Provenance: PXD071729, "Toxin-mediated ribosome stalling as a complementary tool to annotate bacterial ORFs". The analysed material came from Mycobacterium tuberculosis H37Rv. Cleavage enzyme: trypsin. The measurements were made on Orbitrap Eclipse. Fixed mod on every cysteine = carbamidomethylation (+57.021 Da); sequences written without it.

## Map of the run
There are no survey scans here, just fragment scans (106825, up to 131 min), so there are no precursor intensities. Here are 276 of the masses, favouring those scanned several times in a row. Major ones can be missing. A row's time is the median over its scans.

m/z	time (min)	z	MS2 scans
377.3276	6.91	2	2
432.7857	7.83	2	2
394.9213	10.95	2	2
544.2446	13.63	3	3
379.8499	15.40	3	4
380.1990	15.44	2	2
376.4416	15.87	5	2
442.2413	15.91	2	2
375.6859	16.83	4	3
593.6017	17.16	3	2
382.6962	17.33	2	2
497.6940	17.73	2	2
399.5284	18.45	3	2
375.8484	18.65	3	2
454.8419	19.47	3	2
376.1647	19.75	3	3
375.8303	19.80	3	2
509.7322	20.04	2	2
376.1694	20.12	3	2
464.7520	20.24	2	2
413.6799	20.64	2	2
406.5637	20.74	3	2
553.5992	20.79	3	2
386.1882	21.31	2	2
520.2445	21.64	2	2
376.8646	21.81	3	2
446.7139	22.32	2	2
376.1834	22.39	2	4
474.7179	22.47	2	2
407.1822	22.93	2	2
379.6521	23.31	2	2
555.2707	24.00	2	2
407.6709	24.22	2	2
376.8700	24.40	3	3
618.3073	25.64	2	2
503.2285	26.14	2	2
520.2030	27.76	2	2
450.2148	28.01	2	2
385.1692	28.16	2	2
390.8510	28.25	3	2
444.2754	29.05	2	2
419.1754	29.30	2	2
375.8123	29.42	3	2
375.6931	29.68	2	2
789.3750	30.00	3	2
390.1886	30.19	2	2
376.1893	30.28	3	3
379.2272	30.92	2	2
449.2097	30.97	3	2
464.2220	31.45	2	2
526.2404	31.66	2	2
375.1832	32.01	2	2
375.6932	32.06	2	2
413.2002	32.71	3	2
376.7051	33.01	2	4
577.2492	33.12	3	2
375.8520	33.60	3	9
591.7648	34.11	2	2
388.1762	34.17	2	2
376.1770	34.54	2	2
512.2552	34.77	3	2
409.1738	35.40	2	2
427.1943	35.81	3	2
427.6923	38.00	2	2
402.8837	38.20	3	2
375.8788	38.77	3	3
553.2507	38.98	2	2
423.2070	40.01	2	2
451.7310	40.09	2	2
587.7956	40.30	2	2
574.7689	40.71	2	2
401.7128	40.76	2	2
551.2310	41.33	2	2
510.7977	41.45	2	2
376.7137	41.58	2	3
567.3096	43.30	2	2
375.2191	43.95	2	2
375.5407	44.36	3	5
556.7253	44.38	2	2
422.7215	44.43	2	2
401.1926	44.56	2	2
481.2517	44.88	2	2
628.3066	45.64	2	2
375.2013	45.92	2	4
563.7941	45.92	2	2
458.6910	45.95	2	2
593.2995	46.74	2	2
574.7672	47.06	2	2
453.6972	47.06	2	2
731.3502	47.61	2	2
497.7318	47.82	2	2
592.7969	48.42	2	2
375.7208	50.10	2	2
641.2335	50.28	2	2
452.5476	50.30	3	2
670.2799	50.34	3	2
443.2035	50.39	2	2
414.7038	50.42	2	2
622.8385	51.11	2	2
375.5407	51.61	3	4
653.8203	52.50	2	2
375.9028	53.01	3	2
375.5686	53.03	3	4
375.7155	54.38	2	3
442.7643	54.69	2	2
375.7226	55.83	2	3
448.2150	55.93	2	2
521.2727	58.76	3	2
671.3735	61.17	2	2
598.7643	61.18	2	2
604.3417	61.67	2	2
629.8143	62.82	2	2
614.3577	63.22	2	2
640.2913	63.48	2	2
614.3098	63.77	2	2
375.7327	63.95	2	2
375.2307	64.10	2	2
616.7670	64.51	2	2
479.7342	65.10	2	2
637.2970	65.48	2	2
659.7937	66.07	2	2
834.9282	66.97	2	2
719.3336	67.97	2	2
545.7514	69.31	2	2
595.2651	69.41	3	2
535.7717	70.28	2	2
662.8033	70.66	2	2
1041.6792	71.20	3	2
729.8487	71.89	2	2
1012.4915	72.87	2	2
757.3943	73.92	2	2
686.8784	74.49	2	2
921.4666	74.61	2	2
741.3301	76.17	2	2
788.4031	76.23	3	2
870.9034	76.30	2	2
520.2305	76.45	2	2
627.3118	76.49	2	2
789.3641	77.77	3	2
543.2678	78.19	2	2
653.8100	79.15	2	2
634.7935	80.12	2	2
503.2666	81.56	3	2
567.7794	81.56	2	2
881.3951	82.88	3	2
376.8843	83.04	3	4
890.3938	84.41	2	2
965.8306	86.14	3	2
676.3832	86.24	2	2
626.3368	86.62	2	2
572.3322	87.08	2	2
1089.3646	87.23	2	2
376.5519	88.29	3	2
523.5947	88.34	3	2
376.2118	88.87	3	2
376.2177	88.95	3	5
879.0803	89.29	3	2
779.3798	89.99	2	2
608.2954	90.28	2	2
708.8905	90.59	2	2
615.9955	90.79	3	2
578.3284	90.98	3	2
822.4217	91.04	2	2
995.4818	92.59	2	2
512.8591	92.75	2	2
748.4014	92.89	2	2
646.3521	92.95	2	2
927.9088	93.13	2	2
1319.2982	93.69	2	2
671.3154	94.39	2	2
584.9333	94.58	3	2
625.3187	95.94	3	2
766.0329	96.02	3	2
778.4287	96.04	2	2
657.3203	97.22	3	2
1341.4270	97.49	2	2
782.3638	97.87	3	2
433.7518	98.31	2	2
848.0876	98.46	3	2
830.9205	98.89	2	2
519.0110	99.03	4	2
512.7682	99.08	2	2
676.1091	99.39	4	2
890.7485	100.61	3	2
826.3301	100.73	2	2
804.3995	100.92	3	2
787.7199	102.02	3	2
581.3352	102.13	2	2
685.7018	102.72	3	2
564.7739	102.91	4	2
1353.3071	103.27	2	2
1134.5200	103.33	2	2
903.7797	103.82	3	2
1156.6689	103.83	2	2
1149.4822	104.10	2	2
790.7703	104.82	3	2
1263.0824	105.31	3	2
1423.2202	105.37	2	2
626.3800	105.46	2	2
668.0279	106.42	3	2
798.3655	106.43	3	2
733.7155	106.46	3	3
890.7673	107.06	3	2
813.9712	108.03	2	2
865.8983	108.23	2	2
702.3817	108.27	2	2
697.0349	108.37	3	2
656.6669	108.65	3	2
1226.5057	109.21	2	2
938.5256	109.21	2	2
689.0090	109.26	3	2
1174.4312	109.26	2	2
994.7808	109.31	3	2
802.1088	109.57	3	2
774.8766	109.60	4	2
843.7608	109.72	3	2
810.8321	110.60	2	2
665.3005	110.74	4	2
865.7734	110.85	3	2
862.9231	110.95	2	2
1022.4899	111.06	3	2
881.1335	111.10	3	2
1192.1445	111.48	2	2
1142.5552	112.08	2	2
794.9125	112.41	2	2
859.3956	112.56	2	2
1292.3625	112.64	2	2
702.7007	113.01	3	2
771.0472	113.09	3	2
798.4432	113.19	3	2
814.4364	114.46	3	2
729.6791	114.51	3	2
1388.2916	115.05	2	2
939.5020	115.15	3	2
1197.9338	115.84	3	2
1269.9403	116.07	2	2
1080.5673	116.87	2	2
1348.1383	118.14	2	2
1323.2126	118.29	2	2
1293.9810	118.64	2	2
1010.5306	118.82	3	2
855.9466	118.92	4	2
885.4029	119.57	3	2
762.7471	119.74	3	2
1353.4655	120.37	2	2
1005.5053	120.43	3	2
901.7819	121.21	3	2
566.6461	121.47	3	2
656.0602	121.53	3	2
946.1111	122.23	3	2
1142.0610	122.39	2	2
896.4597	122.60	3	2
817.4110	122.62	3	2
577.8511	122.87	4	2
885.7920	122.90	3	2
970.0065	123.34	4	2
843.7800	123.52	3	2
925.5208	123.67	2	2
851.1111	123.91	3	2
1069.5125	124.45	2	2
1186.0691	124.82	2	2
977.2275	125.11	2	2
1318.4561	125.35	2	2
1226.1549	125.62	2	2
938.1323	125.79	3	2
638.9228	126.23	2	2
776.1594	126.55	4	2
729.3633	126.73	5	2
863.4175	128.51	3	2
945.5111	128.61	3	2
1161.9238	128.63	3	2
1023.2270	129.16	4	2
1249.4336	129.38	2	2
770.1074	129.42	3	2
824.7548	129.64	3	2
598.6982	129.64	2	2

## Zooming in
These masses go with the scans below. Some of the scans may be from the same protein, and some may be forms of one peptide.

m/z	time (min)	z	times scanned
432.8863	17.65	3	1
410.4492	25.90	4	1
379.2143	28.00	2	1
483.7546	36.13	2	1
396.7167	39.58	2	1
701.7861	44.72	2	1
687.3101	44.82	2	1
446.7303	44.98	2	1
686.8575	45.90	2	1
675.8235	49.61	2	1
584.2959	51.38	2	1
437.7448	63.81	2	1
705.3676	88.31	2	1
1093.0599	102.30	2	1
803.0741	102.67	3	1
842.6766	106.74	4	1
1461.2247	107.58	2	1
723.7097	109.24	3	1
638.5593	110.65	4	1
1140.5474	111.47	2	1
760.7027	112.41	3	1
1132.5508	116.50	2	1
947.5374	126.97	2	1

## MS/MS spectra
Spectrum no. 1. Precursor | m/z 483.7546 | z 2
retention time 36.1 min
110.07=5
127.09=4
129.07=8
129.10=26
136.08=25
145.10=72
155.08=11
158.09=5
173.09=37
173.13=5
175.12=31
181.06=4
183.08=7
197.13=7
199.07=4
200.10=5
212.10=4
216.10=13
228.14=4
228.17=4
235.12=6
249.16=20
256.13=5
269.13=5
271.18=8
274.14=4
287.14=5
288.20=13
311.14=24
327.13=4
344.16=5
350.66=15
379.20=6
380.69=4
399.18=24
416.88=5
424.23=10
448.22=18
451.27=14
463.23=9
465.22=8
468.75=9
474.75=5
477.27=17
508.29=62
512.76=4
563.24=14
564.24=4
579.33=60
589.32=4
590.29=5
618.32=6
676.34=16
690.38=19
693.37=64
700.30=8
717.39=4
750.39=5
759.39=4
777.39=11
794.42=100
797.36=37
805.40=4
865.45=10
Fragment annotation:
ion	m/z
y(7)	794.42
a(2)	145.10
y(6)	693.37
y(4)	508.29
y(5)	579.33
b(2)	173.09
y(1)	175.12
imm(Y)	136.08
y(6)-NH3	676.34
y(3)	451.27
TN internal	216.10
y(2)	288.20
y(7)-NH3	777.39
b(2)-H2O	155.08
y(8)-H2O^2+	424.23
y(8)	865.45
y(2)-NH3	271.18
AG internal	129.07
y(1)-NH3	158.09
TNAG internal	344.16
precursor-H2O^2+	474.75
b(3)-H2O	256.13
ATN-H2O internal	269.13
ATN internal	287.14
b(3)	274.14
Candidate: TATNAGYLR - 99%
Protein: Flavin-dependent thymidylate synthase (thyX, P9WG57)

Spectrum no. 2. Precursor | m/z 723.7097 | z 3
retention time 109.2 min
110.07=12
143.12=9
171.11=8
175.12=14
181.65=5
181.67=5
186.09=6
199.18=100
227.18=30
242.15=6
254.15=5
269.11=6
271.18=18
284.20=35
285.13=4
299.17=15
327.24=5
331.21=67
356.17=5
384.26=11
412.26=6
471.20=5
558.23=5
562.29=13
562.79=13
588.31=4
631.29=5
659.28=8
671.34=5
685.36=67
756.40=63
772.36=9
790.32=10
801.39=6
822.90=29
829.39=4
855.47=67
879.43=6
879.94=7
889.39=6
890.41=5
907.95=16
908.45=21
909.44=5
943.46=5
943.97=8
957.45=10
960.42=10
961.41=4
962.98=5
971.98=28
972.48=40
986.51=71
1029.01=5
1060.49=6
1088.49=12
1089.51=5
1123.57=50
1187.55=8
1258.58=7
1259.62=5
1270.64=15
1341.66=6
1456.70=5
Fragment annotation:
ion	m/z
a(2)	199.18
y(10)	986.51
y(3)	331.21
y(9)	855.47
y(7)	685.36
y(8)	756.40
y(11)	1123.57
y(20)^2+ 13C	972.48
b(3)	284.20
b(2)	227.18
y(16)^2+	822.90
y(20)^2+	971.98
y(18)^2+ 13C	908.45
y(18)^2+	907.95
y(12)	1270.64
LGAG internal	299.17
y(1)	175.12
y(11)^2+ 13C	562.79
y(11)^2+	562.29
imm(H)	110.07
a(5)	384.26
LG-CO internal	143.12
y(15)^2+	772.36
LG internal	171.11
y(19)^2+ 13C	943.97
y(17)^2+ 13C	879.94
GAG internal	186.09
y(13)	1341.66
b(5)	412.26
HM internal	269.11
LGA internal	242.15
y(17)^2+	879.43
y(13)^2+	671.34
y(19)^2+	943.46
y(20)-H2O^2+	962.98
AFH internal	356.17
DAFH internal	471.20
y(14)	1456.70
y(6)	588.31
FH internal	285.13
Candidate: LLGAGITSDAFHMVAPAADGVR - 99%
Protein: 3-oxoacyl-[acyl-carrier-protein] synthase 1 (kasA, P9WQD9)

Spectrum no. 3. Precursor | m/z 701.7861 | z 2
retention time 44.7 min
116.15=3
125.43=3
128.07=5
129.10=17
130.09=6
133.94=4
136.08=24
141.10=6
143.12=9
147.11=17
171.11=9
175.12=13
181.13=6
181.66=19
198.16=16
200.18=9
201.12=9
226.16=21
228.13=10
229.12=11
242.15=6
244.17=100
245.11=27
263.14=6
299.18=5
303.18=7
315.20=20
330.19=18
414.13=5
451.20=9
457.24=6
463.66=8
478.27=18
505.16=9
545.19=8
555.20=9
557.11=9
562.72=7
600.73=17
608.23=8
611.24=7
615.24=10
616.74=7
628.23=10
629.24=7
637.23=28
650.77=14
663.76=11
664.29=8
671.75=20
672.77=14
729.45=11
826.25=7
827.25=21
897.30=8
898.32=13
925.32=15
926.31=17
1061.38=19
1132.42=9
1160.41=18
Fragment annotation:
ion	m/z
y(2)	244.17
imm(Y)	136.08
y(2)-H2O	226.16
y(3)	315.20
y(4)	478.27
y(1)-H2O	129.10
y(1)	147.11
b(9) 13C	926.31
b(9)	925.32
b(3)	228.13
a(2)	143.12
b(2)	171.11
y(11)-NH3^2+	608.23
y(11)^2+	616.74
b(8)	826.25
AAV internal	242.15
y(1)-NH3	130.09
Candidate: VAGCDQAAVYAPK, carrying an iron(III) ion in place of three protons (+52.911 Da) at an undetermined site - 90%
Protein: 3-oxoacyl-[acyl-carrier-protein] synthase 1 (kasA, P9WQD9)

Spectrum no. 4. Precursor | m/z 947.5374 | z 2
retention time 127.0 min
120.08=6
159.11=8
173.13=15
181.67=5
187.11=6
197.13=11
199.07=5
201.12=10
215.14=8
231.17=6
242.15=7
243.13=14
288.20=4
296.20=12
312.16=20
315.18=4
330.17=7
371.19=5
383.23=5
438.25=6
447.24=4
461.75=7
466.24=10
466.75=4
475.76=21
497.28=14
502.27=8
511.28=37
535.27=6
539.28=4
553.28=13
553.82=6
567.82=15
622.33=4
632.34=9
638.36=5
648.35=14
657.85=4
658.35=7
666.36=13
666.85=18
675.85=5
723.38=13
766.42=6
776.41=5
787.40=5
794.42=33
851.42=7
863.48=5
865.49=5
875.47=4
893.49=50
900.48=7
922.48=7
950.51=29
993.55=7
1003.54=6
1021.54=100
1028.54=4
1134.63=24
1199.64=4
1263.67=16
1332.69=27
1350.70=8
Fragment annotation:
ion	m/z
b(12)	1021.54
b(10)	893.49
b(12)^2+	511.28
b(9)	794.42
b(11)	950.51
b(15)-H2O	1332.69
b(13)	1134.63
b(11)^2+	475.76
LES-H2O internal	312.16
b(15)-H2O^2+	666.85
b(14)	1263.67
SI-CO internal	173.13
b(13)^2+	567.82
LE internal	243.13
b(7)-H2O	648.35
b(7)	666.36
b(6)	553.28
b(8)	723.38
LT-H2O internal	197.13
b(5)	466.24
SI internal	201.12
b(14)^2+	632.34
b(12)-H2O^2+	502.27
b(15)	1350.70
SV-CO internal	159.11
LT internal	215.14
ALG internal	242.15
LES internal	330.17
a(12)	993.55
a(5)	438.25
y(2)	231.17
b(6)-H2O	535.27
b(12)-H2O	1003.54
SV internal	187.11
a(9)	766.42
b(9)-H2O	776.41
b(15)^2+	675.85
a(7)	638.36
GALE internal	371.19
a(10)	865.49
b(10)^2+	447.24
b(10)-H2O	875.47
b(11)-H2O^2+	466.75
Candidate: SALGHSIGAVGALESVLTVL - 99%
Protein: 3-oxoacyl-[acyl-carrier-protein] synthase 1 (kasA, P9WQD9)

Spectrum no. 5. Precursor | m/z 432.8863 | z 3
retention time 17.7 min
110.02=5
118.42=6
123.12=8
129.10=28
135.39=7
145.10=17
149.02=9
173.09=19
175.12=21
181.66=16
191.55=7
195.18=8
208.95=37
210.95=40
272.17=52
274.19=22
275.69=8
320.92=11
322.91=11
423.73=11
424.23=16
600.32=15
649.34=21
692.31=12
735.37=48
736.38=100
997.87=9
Fragment annotation: none
Candidate: no peptide assigned

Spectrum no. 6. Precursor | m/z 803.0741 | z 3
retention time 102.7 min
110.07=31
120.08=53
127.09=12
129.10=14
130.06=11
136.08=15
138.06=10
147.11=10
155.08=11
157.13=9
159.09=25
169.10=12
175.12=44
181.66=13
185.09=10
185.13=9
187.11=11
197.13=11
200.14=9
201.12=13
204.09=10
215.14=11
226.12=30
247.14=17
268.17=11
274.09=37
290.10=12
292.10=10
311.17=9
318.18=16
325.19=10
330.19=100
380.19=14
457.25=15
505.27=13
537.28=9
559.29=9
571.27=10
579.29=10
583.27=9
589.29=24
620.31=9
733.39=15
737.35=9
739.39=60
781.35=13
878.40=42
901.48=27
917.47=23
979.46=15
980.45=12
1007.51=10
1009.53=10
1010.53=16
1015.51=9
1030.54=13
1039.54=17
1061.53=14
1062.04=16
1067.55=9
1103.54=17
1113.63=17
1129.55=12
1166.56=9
Fragment annotation:
ion	m/z
imm(F)	120.08
y(1)	175.12
y(7)	878.40
b(10) 13C	1010.53
y(8)	979.46
y(6)	781.35
y(4)	579.29
b(10)	1009.53
Candidate: IPQLAGSINDIGTFTPSDEQFR selected as M+1 - 90%; or ATIPPNLHFSQWNPAIDAASTR - 5%
The fragments do not clearly separate these candidates.
Protein: Trehalose-binding lipoprotein LpqY (lpqY, P9WGU9)

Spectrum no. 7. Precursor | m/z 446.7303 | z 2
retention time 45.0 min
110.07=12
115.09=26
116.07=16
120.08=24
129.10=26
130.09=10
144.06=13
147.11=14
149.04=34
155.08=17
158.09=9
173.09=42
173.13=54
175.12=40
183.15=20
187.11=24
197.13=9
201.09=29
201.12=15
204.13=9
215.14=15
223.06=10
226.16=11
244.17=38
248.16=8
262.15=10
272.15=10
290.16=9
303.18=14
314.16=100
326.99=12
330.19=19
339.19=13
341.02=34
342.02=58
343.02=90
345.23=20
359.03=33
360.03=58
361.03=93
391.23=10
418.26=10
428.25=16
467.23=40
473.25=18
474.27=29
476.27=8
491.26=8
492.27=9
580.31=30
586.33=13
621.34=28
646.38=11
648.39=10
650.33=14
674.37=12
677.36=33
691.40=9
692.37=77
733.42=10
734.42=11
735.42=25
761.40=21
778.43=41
Fragment annotation:
ion	m/z
y(6)	692.37
a(2)	173.09
y(1)	175.12
b(2)	201.09
y(4)	474.27
y(5)	621.34
imm(F)	120.08
y(3)	345.23
y(1)-NH3	158.09
Candidate: AEAFEAVR - 99%
Protein: Trehalose-binding lipoprotein LpqY (lpqY, P9WGU9)

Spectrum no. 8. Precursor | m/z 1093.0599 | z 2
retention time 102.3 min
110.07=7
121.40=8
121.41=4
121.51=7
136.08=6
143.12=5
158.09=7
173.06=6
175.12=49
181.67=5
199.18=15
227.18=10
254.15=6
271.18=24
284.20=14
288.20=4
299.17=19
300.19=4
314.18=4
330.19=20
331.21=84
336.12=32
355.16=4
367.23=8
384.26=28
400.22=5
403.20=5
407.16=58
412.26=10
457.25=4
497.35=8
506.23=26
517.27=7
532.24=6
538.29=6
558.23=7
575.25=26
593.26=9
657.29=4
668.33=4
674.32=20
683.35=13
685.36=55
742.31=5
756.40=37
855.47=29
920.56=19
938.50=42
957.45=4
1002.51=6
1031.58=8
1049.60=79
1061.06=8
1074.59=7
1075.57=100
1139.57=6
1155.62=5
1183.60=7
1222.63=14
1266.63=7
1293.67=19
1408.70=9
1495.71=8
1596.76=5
Compared with scan 2, the neutral mass is about 16.00 Da heavier. Shared peaks include scan 2's b(2), b(3), b(5), y(1), y(3), y(7), y(8) and y(9). Shifted by that mass: that scan's y(10) to 1002.51, y(11) to 1139.57.
Fragment annotation:
ion	m/z
y(11)-CH4SO	1075.57
y(3)	331.21
y(7)	685.36
y(1)	175.12
y(10)-CH4SO	938.50
y(8)	756.40
y(9)	855.47
a(5)	384.26
y(13)-CH4SO	1293.67
LGAG internal	299.17
a(2)	199.18
y(12)-CH4SO	1222.63
b(3)	284.20
b(5)	412.26
b(2)	227.18
y(14)-CH4SO	1408.70
precursor-CH4SO^2+	1061.06
imm(H)	110.07
y(5)	517.27
b(12)	1183.60
y(1)-NH3	158.09
y(11)	1139.57
y(10)	1002.51
a(12)	1155.62
y(7)-NH3	668.33
PAAD internal	355.16
y(3)-NH3	314.18
Candidate: LLGAGITSDAFHM[Oxidation]VAPAADGVR - 99%
Protein: 3-oxoacyl-[acyl-carrier-protein] synthase 1 (kasA, P9WQD9)

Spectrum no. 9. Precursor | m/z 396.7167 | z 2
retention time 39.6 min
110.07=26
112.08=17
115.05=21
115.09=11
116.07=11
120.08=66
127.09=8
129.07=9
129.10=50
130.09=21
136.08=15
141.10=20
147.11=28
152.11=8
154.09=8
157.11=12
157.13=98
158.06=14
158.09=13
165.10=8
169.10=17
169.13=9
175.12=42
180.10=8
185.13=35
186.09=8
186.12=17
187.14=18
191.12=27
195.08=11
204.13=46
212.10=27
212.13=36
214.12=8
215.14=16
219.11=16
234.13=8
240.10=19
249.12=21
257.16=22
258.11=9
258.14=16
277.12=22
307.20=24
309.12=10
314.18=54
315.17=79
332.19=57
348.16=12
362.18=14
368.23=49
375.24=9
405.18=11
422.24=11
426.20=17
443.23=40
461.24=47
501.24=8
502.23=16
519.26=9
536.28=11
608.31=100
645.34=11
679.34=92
Fragment annotation:
ion	m/z
y(5)	608.31
a(2)	157.13
y(6)	679.34
y(3)-NH3	315.17
imm(F)	120.08
b(3)	332.19
b(3)-H2O	314.18
y(1)-H2O	129.10
b(4)	461.24
y(2)	204.13
b(4)-H2O	443.23
b(2)	185.13
y(1)	147.11
AF-CO internal	191.12
FE internal	277.12
y(1)-NH3	130.09
FE-CO internal	249.12
EQ-H2O internal	240.10
y(2)-H2O	186.12
AF internal	219.11
QG-CO internal	158.09
AFE internal	348.16
FEQ internal	405.18
EQ internal	258.11
QG internal	186.09
Candidate: LAFEQGK - 99%
Protein: Trehalose-binding lipoprotein LpqY (lpqY, P9WGU9)

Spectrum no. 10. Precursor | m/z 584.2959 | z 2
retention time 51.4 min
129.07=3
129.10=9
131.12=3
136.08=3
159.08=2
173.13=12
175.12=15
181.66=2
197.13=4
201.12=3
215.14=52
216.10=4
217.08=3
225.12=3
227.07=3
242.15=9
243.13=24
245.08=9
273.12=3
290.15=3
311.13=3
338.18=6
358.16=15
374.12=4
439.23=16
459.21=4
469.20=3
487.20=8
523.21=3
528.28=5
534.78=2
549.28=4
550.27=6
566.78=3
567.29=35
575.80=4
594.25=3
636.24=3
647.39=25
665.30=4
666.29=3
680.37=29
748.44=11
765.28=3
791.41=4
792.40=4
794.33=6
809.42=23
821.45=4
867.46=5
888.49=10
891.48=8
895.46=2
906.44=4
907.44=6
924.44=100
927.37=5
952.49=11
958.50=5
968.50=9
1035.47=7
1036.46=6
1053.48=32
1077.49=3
Fragment annotation:
ion	m/z
y(5)	647.39
y(7)-H2O^2+	439.23
y(1)	175.12
y(8)	952.49
y(6)	748.44
y(8)-CH4SO	888.49
b(2)	216.10
b(3)	273.12
imm(Y)	136.08
Candidate: TNGM[Oxidation]TPYLVR - 90%
Protein: NLP/P60 family protein (MT1617, Q7D8A9)

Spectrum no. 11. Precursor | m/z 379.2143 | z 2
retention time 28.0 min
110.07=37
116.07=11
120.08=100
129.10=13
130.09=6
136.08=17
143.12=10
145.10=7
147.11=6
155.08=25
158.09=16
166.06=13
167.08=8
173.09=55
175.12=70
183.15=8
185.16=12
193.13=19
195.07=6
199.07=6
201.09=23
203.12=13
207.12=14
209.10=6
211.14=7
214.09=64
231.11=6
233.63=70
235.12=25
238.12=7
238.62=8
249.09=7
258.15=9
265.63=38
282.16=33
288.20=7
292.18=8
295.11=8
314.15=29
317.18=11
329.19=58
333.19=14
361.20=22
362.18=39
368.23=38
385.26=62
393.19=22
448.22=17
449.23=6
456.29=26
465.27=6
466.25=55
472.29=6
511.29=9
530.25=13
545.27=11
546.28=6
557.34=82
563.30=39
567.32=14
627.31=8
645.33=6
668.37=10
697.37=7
Fragment annotation:
ion	m/z
y(5)	557.34
y(1)	175.12
y(3)	385.26
a(2)	173.09
y(3)-NH3	368.23
y(4)	456.29
b(2)	201.09
y(1)-NH3	158.09
y(6)-H2O	668.37
y(2)	288.20
Candidate: AETAPLR - 99%
Protein: Flavin-dependent thymidylate synthase (thyX, P9WG57)

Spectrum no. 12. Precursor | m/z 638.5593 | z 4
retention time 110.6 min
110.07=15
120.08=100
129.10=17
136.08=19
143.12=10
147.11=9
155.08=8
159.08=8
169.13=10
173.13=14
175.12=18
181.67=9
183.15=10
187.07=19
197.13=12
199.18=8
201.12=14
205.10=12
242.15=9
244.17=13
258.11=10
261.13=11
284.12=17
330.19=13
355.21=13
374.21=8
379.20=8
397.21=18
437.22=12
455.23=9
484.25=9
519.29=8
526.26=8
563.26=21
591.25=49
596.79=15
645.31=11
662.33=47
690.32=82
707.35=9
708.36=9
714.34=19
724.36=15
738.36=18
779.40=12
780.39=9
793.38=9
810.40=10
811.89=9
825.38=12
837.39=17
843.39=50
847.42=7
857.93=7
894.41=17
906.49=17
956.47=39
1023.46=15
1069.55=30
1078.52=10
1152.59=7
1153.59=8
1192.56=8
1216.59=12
Fragment annotation:
ion	m/z
imm(F)	120.08
b(6)	690.32
y(7)	843.39
b(5)	591.25
a(6)	662.33
y(8)	956.47
y(9)	1069.55
a(5)	563.26
y(6)	714.34
GE internal	187.07
y(1)-H2O	129.10
b(8)	894.41
b(7)	837.39
imm(H)	110.07
b(9)	1023.46
y(2)-NH3	201.12
y(3)	355.21
y(7)-H2O	825.38
y(10)	1216.59
GF internal	205.10
LM[Oxidation] internal	261.13
GEA internal	258.11
GAL internal	242.15
y(1)	147.11
y(4)	484.25
LM[Oxidation]L internal	374.21
GE-CO internal	159.08
y(10)-CH4SO 13C	1153.59
y(16)^2+	857.93
y(10)-CH4SO	1152.59
Candidate: DRDGFVFGEAGALM[Oxidation]LIETEEHAK - 99%
Protein: 3-oxoacyl-[acyl-carrier-protein] synthase 1 (kasA, P9WQD9)

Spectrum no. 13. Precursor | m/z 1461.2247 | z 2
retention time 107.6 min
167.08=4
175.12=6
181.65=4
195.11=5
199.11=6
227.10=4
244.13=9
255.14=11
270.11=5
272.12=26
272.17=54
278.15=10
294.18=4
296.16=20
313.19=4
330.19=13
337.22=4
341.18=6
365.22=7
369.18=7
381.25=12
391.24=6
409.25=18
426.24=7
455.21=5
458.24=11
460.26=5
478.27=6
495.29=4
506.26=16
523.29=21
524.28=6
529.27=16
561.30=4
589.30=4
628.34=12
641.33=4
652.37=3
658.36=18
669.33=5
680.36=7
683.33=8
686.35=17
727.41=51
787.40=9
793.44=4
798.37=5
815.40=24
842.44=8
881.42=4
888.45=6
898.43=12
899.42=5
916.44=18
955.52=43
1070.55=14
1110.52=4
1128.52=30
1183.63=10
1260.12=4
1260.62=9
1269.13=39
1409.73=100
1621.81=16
Fragment annotation:
ion	m/z
y(13)	1409.73
y(2)	272.17
y(7)	727.41
y(9)	955.52
y(23)^2+	1269.13
b(3)	272.12
PPTLN internal	523.29
PPT internal	296.16
IPPT internal	409.25
PPTLNY internal	686.35
y(5)	529.27
y(15)	1621.81
b(10)	1070.55
y(6)	628.34
y(2)-NH3	255.14
y(4)	458.24
y(11)	1183.63
PPT-H2O internal	278.15
a(3)	244.13
y(23)-H2O^2+ 13C	1260.62
y(8)	842.44
PEIDLD internal	683.33
b(7)	680.36
PTLN internal	426.24
y(1)	175.12
PT internal	199.11
DPEI internal	455.21
PP internal	195.11
PE internal	227.10
y(23)-H2O^2+	1260.12
PTLNY internal	589.30
b(6)-H2O	561.30
b(8)	793.44
a(7)	652.37
Candidate: DGVIPPTLNYETPDPEIDLDVVAGEPR - 99%
Protein: 3-oxoacyl-[acyl-carrier-protein] synthase 1 (kasA, P9WQD9)

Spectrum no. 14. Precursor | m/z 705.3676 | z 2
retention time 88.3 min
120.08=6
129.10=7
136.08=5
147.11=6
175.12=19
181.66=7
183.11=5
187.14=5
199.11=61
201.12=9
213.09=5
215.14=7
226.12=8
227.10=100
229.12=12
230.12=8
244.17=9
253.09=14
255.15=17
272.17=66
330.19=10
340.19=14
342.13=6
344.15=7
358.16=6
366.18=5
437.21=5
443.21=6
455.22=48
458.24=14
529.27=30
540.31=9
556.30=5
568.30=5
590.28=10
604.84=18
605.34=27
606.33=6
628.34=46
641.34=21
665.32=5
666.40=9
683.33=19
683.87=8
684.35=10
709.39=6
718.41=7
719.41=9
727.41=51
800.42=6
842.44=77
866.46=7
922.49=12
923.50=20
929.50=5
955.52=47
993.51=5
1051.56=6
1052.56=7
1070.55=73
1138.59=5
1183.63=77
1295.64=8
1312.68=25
Relative to scan 13, the neutral mass is about 1511.71 Da lighter. The peaks in common include scan 13's y(2), y(4), y(5), y(6), y(7), y(8), y(9) and y(11).
Fragment annotation:
ion	m/z
b(2)	227.10
y(11)	1183.63
y(8)	842.44
y(10)	1070.55
y(2)	272.17
a(2)	199.11
y(7)	727.41
b(4)	455.22
y(9)	955.52
y(6)	628.34
y(5)	529.27
y(12)	1312.68
b(6)	683.33
y(1)	175.12
y(2)-NH3	255.15
b(3)	340.19
y(4)	458.24
ID internal	229.12
a(5)	540.31
ID-CO internal	201.12
y(12)-NH3	1295.64
DLD internal	344.15
EID internal	358.16
DLDV internal	443.21
y(7)-H2O	709.39
b(6)-H2O	665.32
b(5)	568.30
Candidate: PEIDLDVVAGEPR - 99%
Protein: 3-oxoacyl-[acyl-carrier-protein] synthase 1 (kasA, P9WQD9) (or a close relative)

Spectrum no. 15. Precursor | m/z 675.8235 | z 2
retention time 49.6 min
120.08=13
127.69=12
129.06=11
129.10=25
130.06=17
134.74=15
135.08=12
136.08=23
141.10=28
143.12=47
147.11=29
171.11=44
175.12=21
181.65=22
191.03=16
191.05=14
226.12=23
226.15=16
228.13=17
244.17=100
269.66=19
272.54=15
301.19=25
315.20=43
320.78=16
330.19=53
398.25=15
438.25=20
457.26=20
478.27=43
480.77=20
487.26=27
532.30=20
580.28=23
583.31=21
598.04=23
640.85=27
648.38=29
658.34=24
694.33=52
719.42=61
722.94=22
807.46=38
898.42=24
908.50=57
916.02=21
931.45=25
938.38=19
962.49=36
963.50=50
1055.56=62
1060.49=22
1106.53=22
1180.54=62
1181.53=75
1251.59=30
Compared with scan 3, this peptide measures about 51.93 Da lighter. The peaks in common include that scan's b(2), b(3), y(1), y(2), y(3) and y(4).
Fragment annotation:
ion	m/z
y(2)	244.17
y(11)	1180.54
y(7)	719.42
y(9)	963.50
a(2)	143.12
b(2)	171.11
y(4)	478.27
y(3)	315.20
y(12)	1251.59
y(6)	648.38
y(1)	147.11
y(1)-H2O	129.10
imm(Y)	136.08
b(3)	228.13
y(2)-H2O	226.15
Candidate: VAGCDQ[Deamidated]AAVYAPK - 95%
Protein: 3-oxoacyl-[acyl-carrier-protein] synthase 1 (kasA, P9WQD9)

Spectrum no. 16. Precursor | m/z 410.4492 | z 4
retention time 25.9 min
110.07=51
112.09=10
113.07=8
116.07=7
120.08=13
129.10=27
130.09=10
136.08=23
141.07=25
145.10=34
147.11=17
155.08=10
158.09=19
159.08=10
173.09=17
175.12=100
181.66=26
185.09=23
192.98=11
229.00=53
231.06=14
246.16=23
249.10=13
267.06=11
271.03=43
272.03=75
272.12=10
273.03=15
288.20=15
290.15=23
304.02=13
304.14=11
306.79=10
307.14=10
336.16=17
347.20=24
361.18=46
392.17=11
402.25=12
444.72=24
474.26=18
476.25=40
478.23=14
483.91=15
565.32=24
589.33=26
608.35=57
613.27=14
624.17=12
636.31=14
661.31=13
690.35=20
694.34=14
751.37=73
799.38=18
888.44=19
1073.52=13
Fragment annotation:
ion	m/z
y(1)	175.12
y(6)	751.37
imm(H)	110.07
a(2)	145.10
y(4)	565.32
y(7)^2+	444.72
imm(Y)	136.08
y(1)-NH3	158.09
y(7)	888.44
b(2)	173.09
y(2)	288.20
y(5)	694.34
y(9)	1073.52
y(11)-NH3^2+	661.31
y(3)	402.25
imm(R-NH3)	112.09
b(2)-H2O	155.08
Candidate: TAQQHGQHGEYNLR - 99%
Protein: Cyclase (Rv0857, I6Y4Z9)

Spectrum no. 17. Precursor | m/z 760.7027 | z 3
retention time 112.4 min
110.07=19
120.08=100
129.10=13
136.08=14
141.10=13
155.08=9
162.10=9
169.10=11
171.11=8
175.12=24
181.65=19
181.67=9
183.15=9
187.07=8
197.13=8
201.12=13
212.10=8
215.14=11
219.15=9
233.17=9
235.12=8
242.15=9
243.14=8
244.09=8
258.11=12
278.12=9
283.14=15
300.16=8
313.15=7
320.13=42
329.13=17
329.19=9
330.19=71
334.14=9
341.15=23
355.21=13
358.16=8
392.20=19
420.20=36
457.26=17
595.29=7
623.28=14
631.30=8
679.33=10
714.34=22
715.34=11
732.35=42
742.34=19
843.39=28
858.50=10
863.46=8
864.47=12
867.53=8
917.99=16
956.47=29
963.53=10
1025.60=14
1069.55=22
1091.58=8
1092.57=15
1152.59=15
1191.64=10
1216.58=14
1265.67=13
Compared with scan 12, this peptide measures about 271.12 Da lighter. Shared peaks include scan 12's y(3), y(6), y(7), y(8), y(9) and y(10). Moved by the same mass: that scan's b(5) to 320.13 (b(3) here), b(8) to 623.28 (b(6) here).
Fragment annotation:
ion	m/z
imm(F)	120.08
b(3)	320.13
y(8)	956.47
y(7)	843.39
y(9)	1069.55
y(6)	714.34
imm(H)	110.07
y(10)-CH4SO	1152.59
b(6)	623.28
y(10)	1216.58
y(1)-H2O	129.10
y(2)-NH3	201.12
y(11)-CH4SO	1265.67
y(3)	355.21
GEA internal	258.11
GAL internal	242.15
FGE internal	334.14
y(5)-H2O	595.29
Candidate: DGFVFGEAGALM[Oxidation]LIETEEHAK - 90%
Protein: 3-oxoacyl-[acyl-carrier-protein] synthase 1 (kasA, P9WQD9)

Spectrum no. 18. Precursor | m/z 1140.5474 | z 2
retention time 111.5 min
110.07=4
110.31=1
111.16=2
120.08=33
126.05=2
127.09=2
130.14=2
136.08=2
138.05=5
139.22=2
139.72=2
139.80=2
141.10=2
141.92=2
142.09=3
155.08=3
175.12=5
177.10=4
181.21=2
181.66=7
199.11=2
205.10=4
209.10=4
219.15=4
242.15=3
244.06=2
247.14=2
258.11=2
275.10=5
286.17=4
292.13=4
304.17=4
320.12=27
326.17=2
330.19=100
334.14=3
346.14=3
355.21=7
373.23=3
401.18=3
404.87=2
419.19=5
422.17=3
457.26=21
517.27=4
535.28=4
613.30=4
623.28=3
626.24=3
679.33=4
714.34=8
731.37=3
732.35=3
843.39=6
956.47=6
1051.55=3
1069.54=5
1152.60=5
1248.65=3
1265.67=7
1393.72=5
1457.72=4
The same neutral mass as scan 17, at another charge. The peaks in common include that scan's b(3), b(6), y(3), y(6), y(7), y(8) and y(9).
Fragment annotation:
ion	m/z
imm(F)	120.08
b(3)	320.12
y(6)	714.34
y(11)-CH4SO	1265.67
y(3)	355.21
y(7)	843.39
y(8)	956.47
y(9)	1069.54
b(4)	419.19
y(10)-CH4SO	1152.60
GFV internal	304.17
imm(H)	110.07
y(5)	613.30
y(13)	1457.72
a(3)	292.13
b(4)-H2O	401.18
b(6)	623.28
y(9)-H2O	1051.55
GAL internal	242.15
GEA internal	258.11
Candidate: DGFVFGEAGALM[Oxidation]LIETEEHAK - 99%
Protein: 3-oxoacyl-[acyl-carrier-protein] synthase 1 (kasA, P9WQD9)

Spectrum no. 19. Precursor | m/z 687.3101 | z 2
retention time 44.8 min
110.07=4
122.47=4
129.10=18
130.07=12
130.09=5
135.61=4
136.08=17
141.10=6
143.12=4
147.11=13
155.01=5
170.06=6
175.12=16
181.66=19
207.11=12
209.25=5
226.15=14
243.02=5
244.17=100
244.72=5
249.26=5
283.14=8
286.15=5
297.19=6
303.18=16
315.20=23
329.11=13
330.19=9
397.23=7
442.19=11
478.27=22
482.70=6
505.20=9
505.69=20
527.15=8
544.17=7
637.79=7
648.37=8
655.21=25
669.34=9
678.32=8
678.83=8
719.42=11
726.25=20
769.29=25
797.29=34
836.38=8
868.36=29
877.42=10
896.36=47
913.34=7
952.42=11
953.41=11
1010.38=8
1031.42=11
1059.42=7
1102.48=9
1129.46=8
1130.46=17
Compared with scan 15, this peptide measures about 22.97 Da heavier. The peaks in common include that scan's y(1), y(2), y(3), y(4), y(6) and y(7).
Fragment annotation:
ion	m/z
y(2)	244.17
b(9)	896.36
b(8)	797.29
a(9)	868.36
a(8)	769.29
b(6)	655.21
y(3)	315.20
y(4)	478.27
b(7)	726.25
y(1)-H2O	129.10
imm(Y)	136.08
b(11)	1130.46
y(2)-H2O	226.15
y(1)	147.11
y(7)	719.42
b(5)	527.15
y(6)	648.37
y(10)-NH3	1129.46
b(10)	1059.42
y(3)-H2O	297.19
y(1)-NH3	130.09
a(2)	143.12
Candidate: VAGCDQAAVYAPK plus an aluminium ion in place of three protons (+23.958 Da), site not determined - 90%
Protein: 3-oxoacyl-[acyl-carrier-protein] synthase 1 (kasA, P9WQD9)

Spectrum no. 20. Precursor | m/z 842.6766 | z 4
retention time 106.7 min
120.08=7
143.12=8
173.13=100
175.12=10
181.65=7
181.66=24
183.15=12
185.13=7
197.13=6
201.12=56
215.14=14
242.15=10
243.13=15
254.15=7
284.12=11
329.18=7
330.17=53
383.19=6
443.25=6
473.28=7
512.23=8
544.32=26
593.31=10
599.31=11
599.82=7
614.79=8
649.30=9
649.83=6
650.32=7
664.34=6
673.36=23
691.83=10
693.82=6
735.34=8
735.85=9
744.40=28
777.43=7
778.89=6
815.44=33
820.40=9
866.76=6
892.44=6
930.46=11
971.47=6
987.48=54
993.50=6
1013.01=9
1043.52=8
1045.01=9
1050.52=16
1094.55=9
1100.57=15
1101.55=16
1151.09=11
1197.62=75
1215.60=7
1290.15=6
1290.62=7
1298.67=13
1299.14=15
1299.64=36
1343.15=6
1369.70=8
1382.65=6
Fragment annotation:
ion	m/z
a(2)	173.13
y(12)	1197.62
b(2)	201.12
y(10)	987.48
b(3)	330.17
y(26)^2+ 13C	1299.64
y(8)	815.44
y(7)	744.40
y(5)	544.32
y(6)	673.36
y(11)	1100.57
LE internal	243.13
y(26)^2+	1299.14
LE-CO internal	215.14
y(13)	1298.67
y(9)	930.46
PAD internal	284.12
y(12)^2+	599.31
LAG internal	242.15
y(1)	175.12
y(21)^2+	1043.52
y(14)	1369.70
PADID internal	512.23
y(4)	473.28
y(26)-NH3^2+	1290.62
AGLS internal	329.18
LA internal	185.13
y(13)^2+	649.83
y(26)-H2O^2+	1290.15
PIGD internal	383.19
b(4)	443.25
Candidate: SLELAGLSPADIDHVNAHGTATPIGDAAEANAIR - 99%
Protein: 3-oxoacyl-[acyl-carrier-protein] synthase 1 (kasA, P9WQD9)

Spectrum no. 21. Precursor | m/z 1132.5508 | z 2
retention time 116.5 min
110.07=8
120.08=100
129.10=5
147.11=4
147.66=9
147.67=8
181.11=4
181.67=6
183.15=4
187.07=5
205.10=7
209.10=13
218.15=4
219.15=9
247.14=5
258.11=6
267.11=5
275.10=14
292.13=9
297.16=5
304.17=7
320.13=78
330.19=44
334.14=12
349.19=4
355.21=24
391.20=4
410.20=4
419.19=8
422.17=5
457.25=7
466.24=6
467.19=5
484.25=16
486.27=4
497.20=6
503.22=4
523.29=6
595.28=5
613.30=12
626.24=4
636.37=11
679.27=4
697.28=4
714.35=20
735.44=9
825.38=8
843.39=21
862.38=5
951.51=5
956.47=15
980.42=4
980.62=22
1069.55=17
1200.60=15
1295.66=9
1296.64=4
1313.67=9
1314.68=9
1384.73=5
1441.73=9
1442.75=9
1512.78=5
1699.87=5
Against scan 18, the neutral mass is about 15.99 Da lighter. Shared peaks include that scan's b(3), b(4), y(3), y(5), y(6), y(7), y(8) and y(9). Moved by the same mass: scan 18's y(13) to 1441.73.
Fragment annotation:
ion	m/z
imm(F)	120.08
b(3)	320.13
y(3)	355.21
y(7)	843.39
y(6)	714.35
y(9)	1069.55
y(4)	484.25
y(10)	1200.60
y(8)	956.47
HA internal	209.10
FGE internal	334.14
y(5)	613.30
a(3)	292.13
y(13)	1441.73
y(11) 13C	1314.68
FV-CO internal	219.15
y(11)	1313.67
y(11)-H2O	1295.66
y(7)-H2O	825.38
b(4)	419.19
imm(H)	110.07
GFV internal	304.17
GF internal	205.10
GEA internal	258.11
y(4)-H2O	466.24
TEEH internal	497.20
y(14)	1512.78
EH internal	267.11
FV internal	247.14
y(5)-H2O	595.28
y(1)-H2O	129.10
EEHA internal	467.19
b(9)-H2O	862.38
GE internal	187.07
y(12)	1384.73
y(1)	147.11
a(4)	391.20
HA-CO internal	181.11
y(2)	218.15
Candidate: DGFVFGEAGALMLIETEEHAK - 99%
Protein: 3-oxoacyl-[acyl-carrier-protein] synthase 1 (kasA, P9WQD9)

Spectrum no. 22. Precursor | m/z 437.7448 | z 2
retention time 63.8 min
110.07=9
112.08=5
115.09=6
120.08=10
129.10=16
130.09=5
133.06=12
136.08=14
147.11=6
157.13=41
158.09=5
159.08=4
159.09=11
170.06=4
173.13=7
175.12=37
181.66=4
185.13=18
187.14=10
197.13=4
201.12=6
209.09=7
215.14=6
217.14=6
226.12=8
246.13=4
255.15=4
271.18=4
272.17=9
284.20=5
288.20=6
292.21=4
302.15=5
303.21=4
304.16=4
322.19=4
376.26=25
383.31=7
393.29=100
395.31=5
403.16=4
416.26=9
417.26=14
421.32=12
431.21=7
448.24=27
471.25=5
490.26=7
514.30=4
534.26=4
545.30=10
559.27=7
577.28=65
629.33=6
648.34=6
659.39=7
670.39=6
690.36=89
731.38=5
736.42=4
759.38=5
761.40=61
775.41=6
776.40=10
Fragment annotation:
ion	m/z
y(5)	690.36
y(4)	577.28
y(6)	761.40
a(2)	157.13
y(1)	175.12
y(3)	448.24
b(2)	185.13
y(4)-H2O	559.27
y(3)-NH3	431.21
y(2)	288.20
y(1)-NH3	158.09
IEC internal	403.16
y(2)-NH3	271.18
Candidate: LAIECLR - 99%
Protein: Flavin-dependent thymidylate synthase (thyX, P9WG57)

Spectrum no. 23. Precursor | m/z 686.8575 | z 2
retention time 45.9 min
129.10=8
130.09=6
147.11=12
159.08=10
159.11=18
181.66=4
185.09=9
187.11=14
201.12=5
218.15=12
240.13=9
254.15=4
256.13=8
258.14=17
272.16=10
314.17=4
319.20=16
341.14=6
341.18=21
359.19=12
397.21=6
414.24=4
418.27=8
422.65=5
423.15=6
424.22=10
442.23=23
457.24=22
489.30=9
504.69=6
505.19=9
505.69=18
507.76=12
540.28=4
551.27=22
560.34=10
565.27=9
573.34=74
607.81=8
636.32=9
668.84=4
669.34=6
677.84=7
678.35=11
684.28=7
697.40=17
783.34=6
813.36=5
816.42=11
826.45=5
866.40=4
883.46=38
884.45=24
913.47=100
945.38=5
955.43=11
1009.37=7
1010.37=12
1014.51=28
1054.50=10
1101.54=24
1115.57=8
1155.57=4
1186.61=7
Fragment annotation:
ion	m/z
y(9)	913.47
y(5)	573.34
b(5)-H2O	442.23
y(9)^2+	457.24
b(4)-H2O	341.18
a(2)	159.11
b(3)	258.14
b(2)	187.11
y(10)^2+	507.76
b(4)	359.19
precursor-NH3^2+	678.35
y(8)	816.42
PS internal	185.09
b(3)-H2O	240.13
TPG internal	256.13
y(11)	1115.57
y(12)	1186.61
SI internal	201.12
Candidate: SVATTPGADPSITR - 90%
Protein: Trehalose-binding lipoprotein LpqY (lpqY, P9WGU9)
Apparently also in the isolation window: TGLSMGEHAAVTAK (2+), giving y(1) 147.11, b(2) 159.08, y(2) 218.15, b(3) 272.16, y(3) 319.20, y(4) 418.27, y(5) 489.30, y(6) 560.34, y(7) 697.40, b(8) 813.36, y(9) 883.46, b(10) 955.43, y(10) 1014.51, b(11) 1054.50, y(11) 1101.54

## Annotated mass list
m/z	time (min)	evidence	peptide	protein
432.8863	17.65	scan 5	no label	-
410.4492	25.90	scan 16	TAQQHGQHGEYNLR	Cyclase (I6Y4Z9)
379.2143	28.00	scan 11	AETAPLR	thyX
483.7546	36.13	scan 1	TATNAGYLR	thyX
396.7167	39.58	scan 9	LAFEQGK	lpqY
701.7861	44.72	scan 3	VAGCDQAAVYAPK with an iron(III) ion in place of three protons (+52.911 Da); the site is not settled	kasA
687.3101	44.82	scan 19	VAGCDQAAVYAPK, carrying an aluminium ion in place of three protons (+23.958 Da) at an undetermined site	kasA
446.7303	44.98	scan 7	AEAFEAVR	lpqY
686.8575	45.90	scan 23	SVATTPGADPSITR	lpqY
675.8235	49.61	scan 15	VAGCDQ[Deamidated]AAVYAPK	kasA
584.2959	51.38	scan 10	TNGM[Oxidation]TPYLVR	NLP/P60 family protein (Q7D8A9)
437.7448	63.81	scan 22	LAIECLR	thyX
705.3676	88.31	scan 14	PEIDLDVVAGEPR	kasA (or a close relative)
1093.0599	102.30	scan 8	LLGAGITSDAFHM[Oxidation]VAPAADGVR	kasA
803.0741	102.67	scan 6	IPQLAGSINDIGTFTPSDEQFR selected as M+1	lpqY
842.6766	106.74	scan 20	SLELAGLSPADIDHVNAHGTATPIGDAAEANAIR	kasA
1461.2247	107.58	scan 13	DGVIPPTLNYETPDPEIDLDVVAGEPR	kasA
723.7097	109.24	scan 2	LLGAGITSDAFHMVAPAADGVR	kasA
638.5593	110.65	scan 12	DRDGFVFGEAGALM[Oxidation]LIETEEHAK	kasA
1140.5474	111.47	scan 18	DGFVFGEAGALM[Oxidation]LIETEEHAK	kasA
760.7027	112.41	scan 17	DGFVFGEAGALM[Oxidation]LIETEEHAK	kasA
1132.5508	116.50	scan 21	DGFVFGEAGALMLIETEEHAK	kasA
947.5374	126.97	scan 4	SALGHSIGAVGALESVLTVL	kasA

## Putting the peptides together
- Scans 1, 11 and 22: 3 peptides of Flavin-dependent thymidylate synthase (thyX, P9WG57). These scans cover residues 2-8, 54-62 and 211-217 of its 250 residues.
- Scans 2, 3, 4, 8, 12, 13, 14, 15, 17, 18, 19, 20 and 21: 8 peptides of 3-oxoacyl-[acyl-carrier-protein] synthase 1 (kasA, P9WQD9). These scans cover residues 233-255, 265-286, 294-360 and 364-390 of its 416 residues. 1 of the peptides could also come from a close relative.
- Scans 6, 7, 9 and 23: 4 peptides of Trehalose-binding lipoprotein LpqY (lpqY, P9WGU9). These scans cover residues 242-255, 263-269, 300-321 and 364-371 of its 468 residues.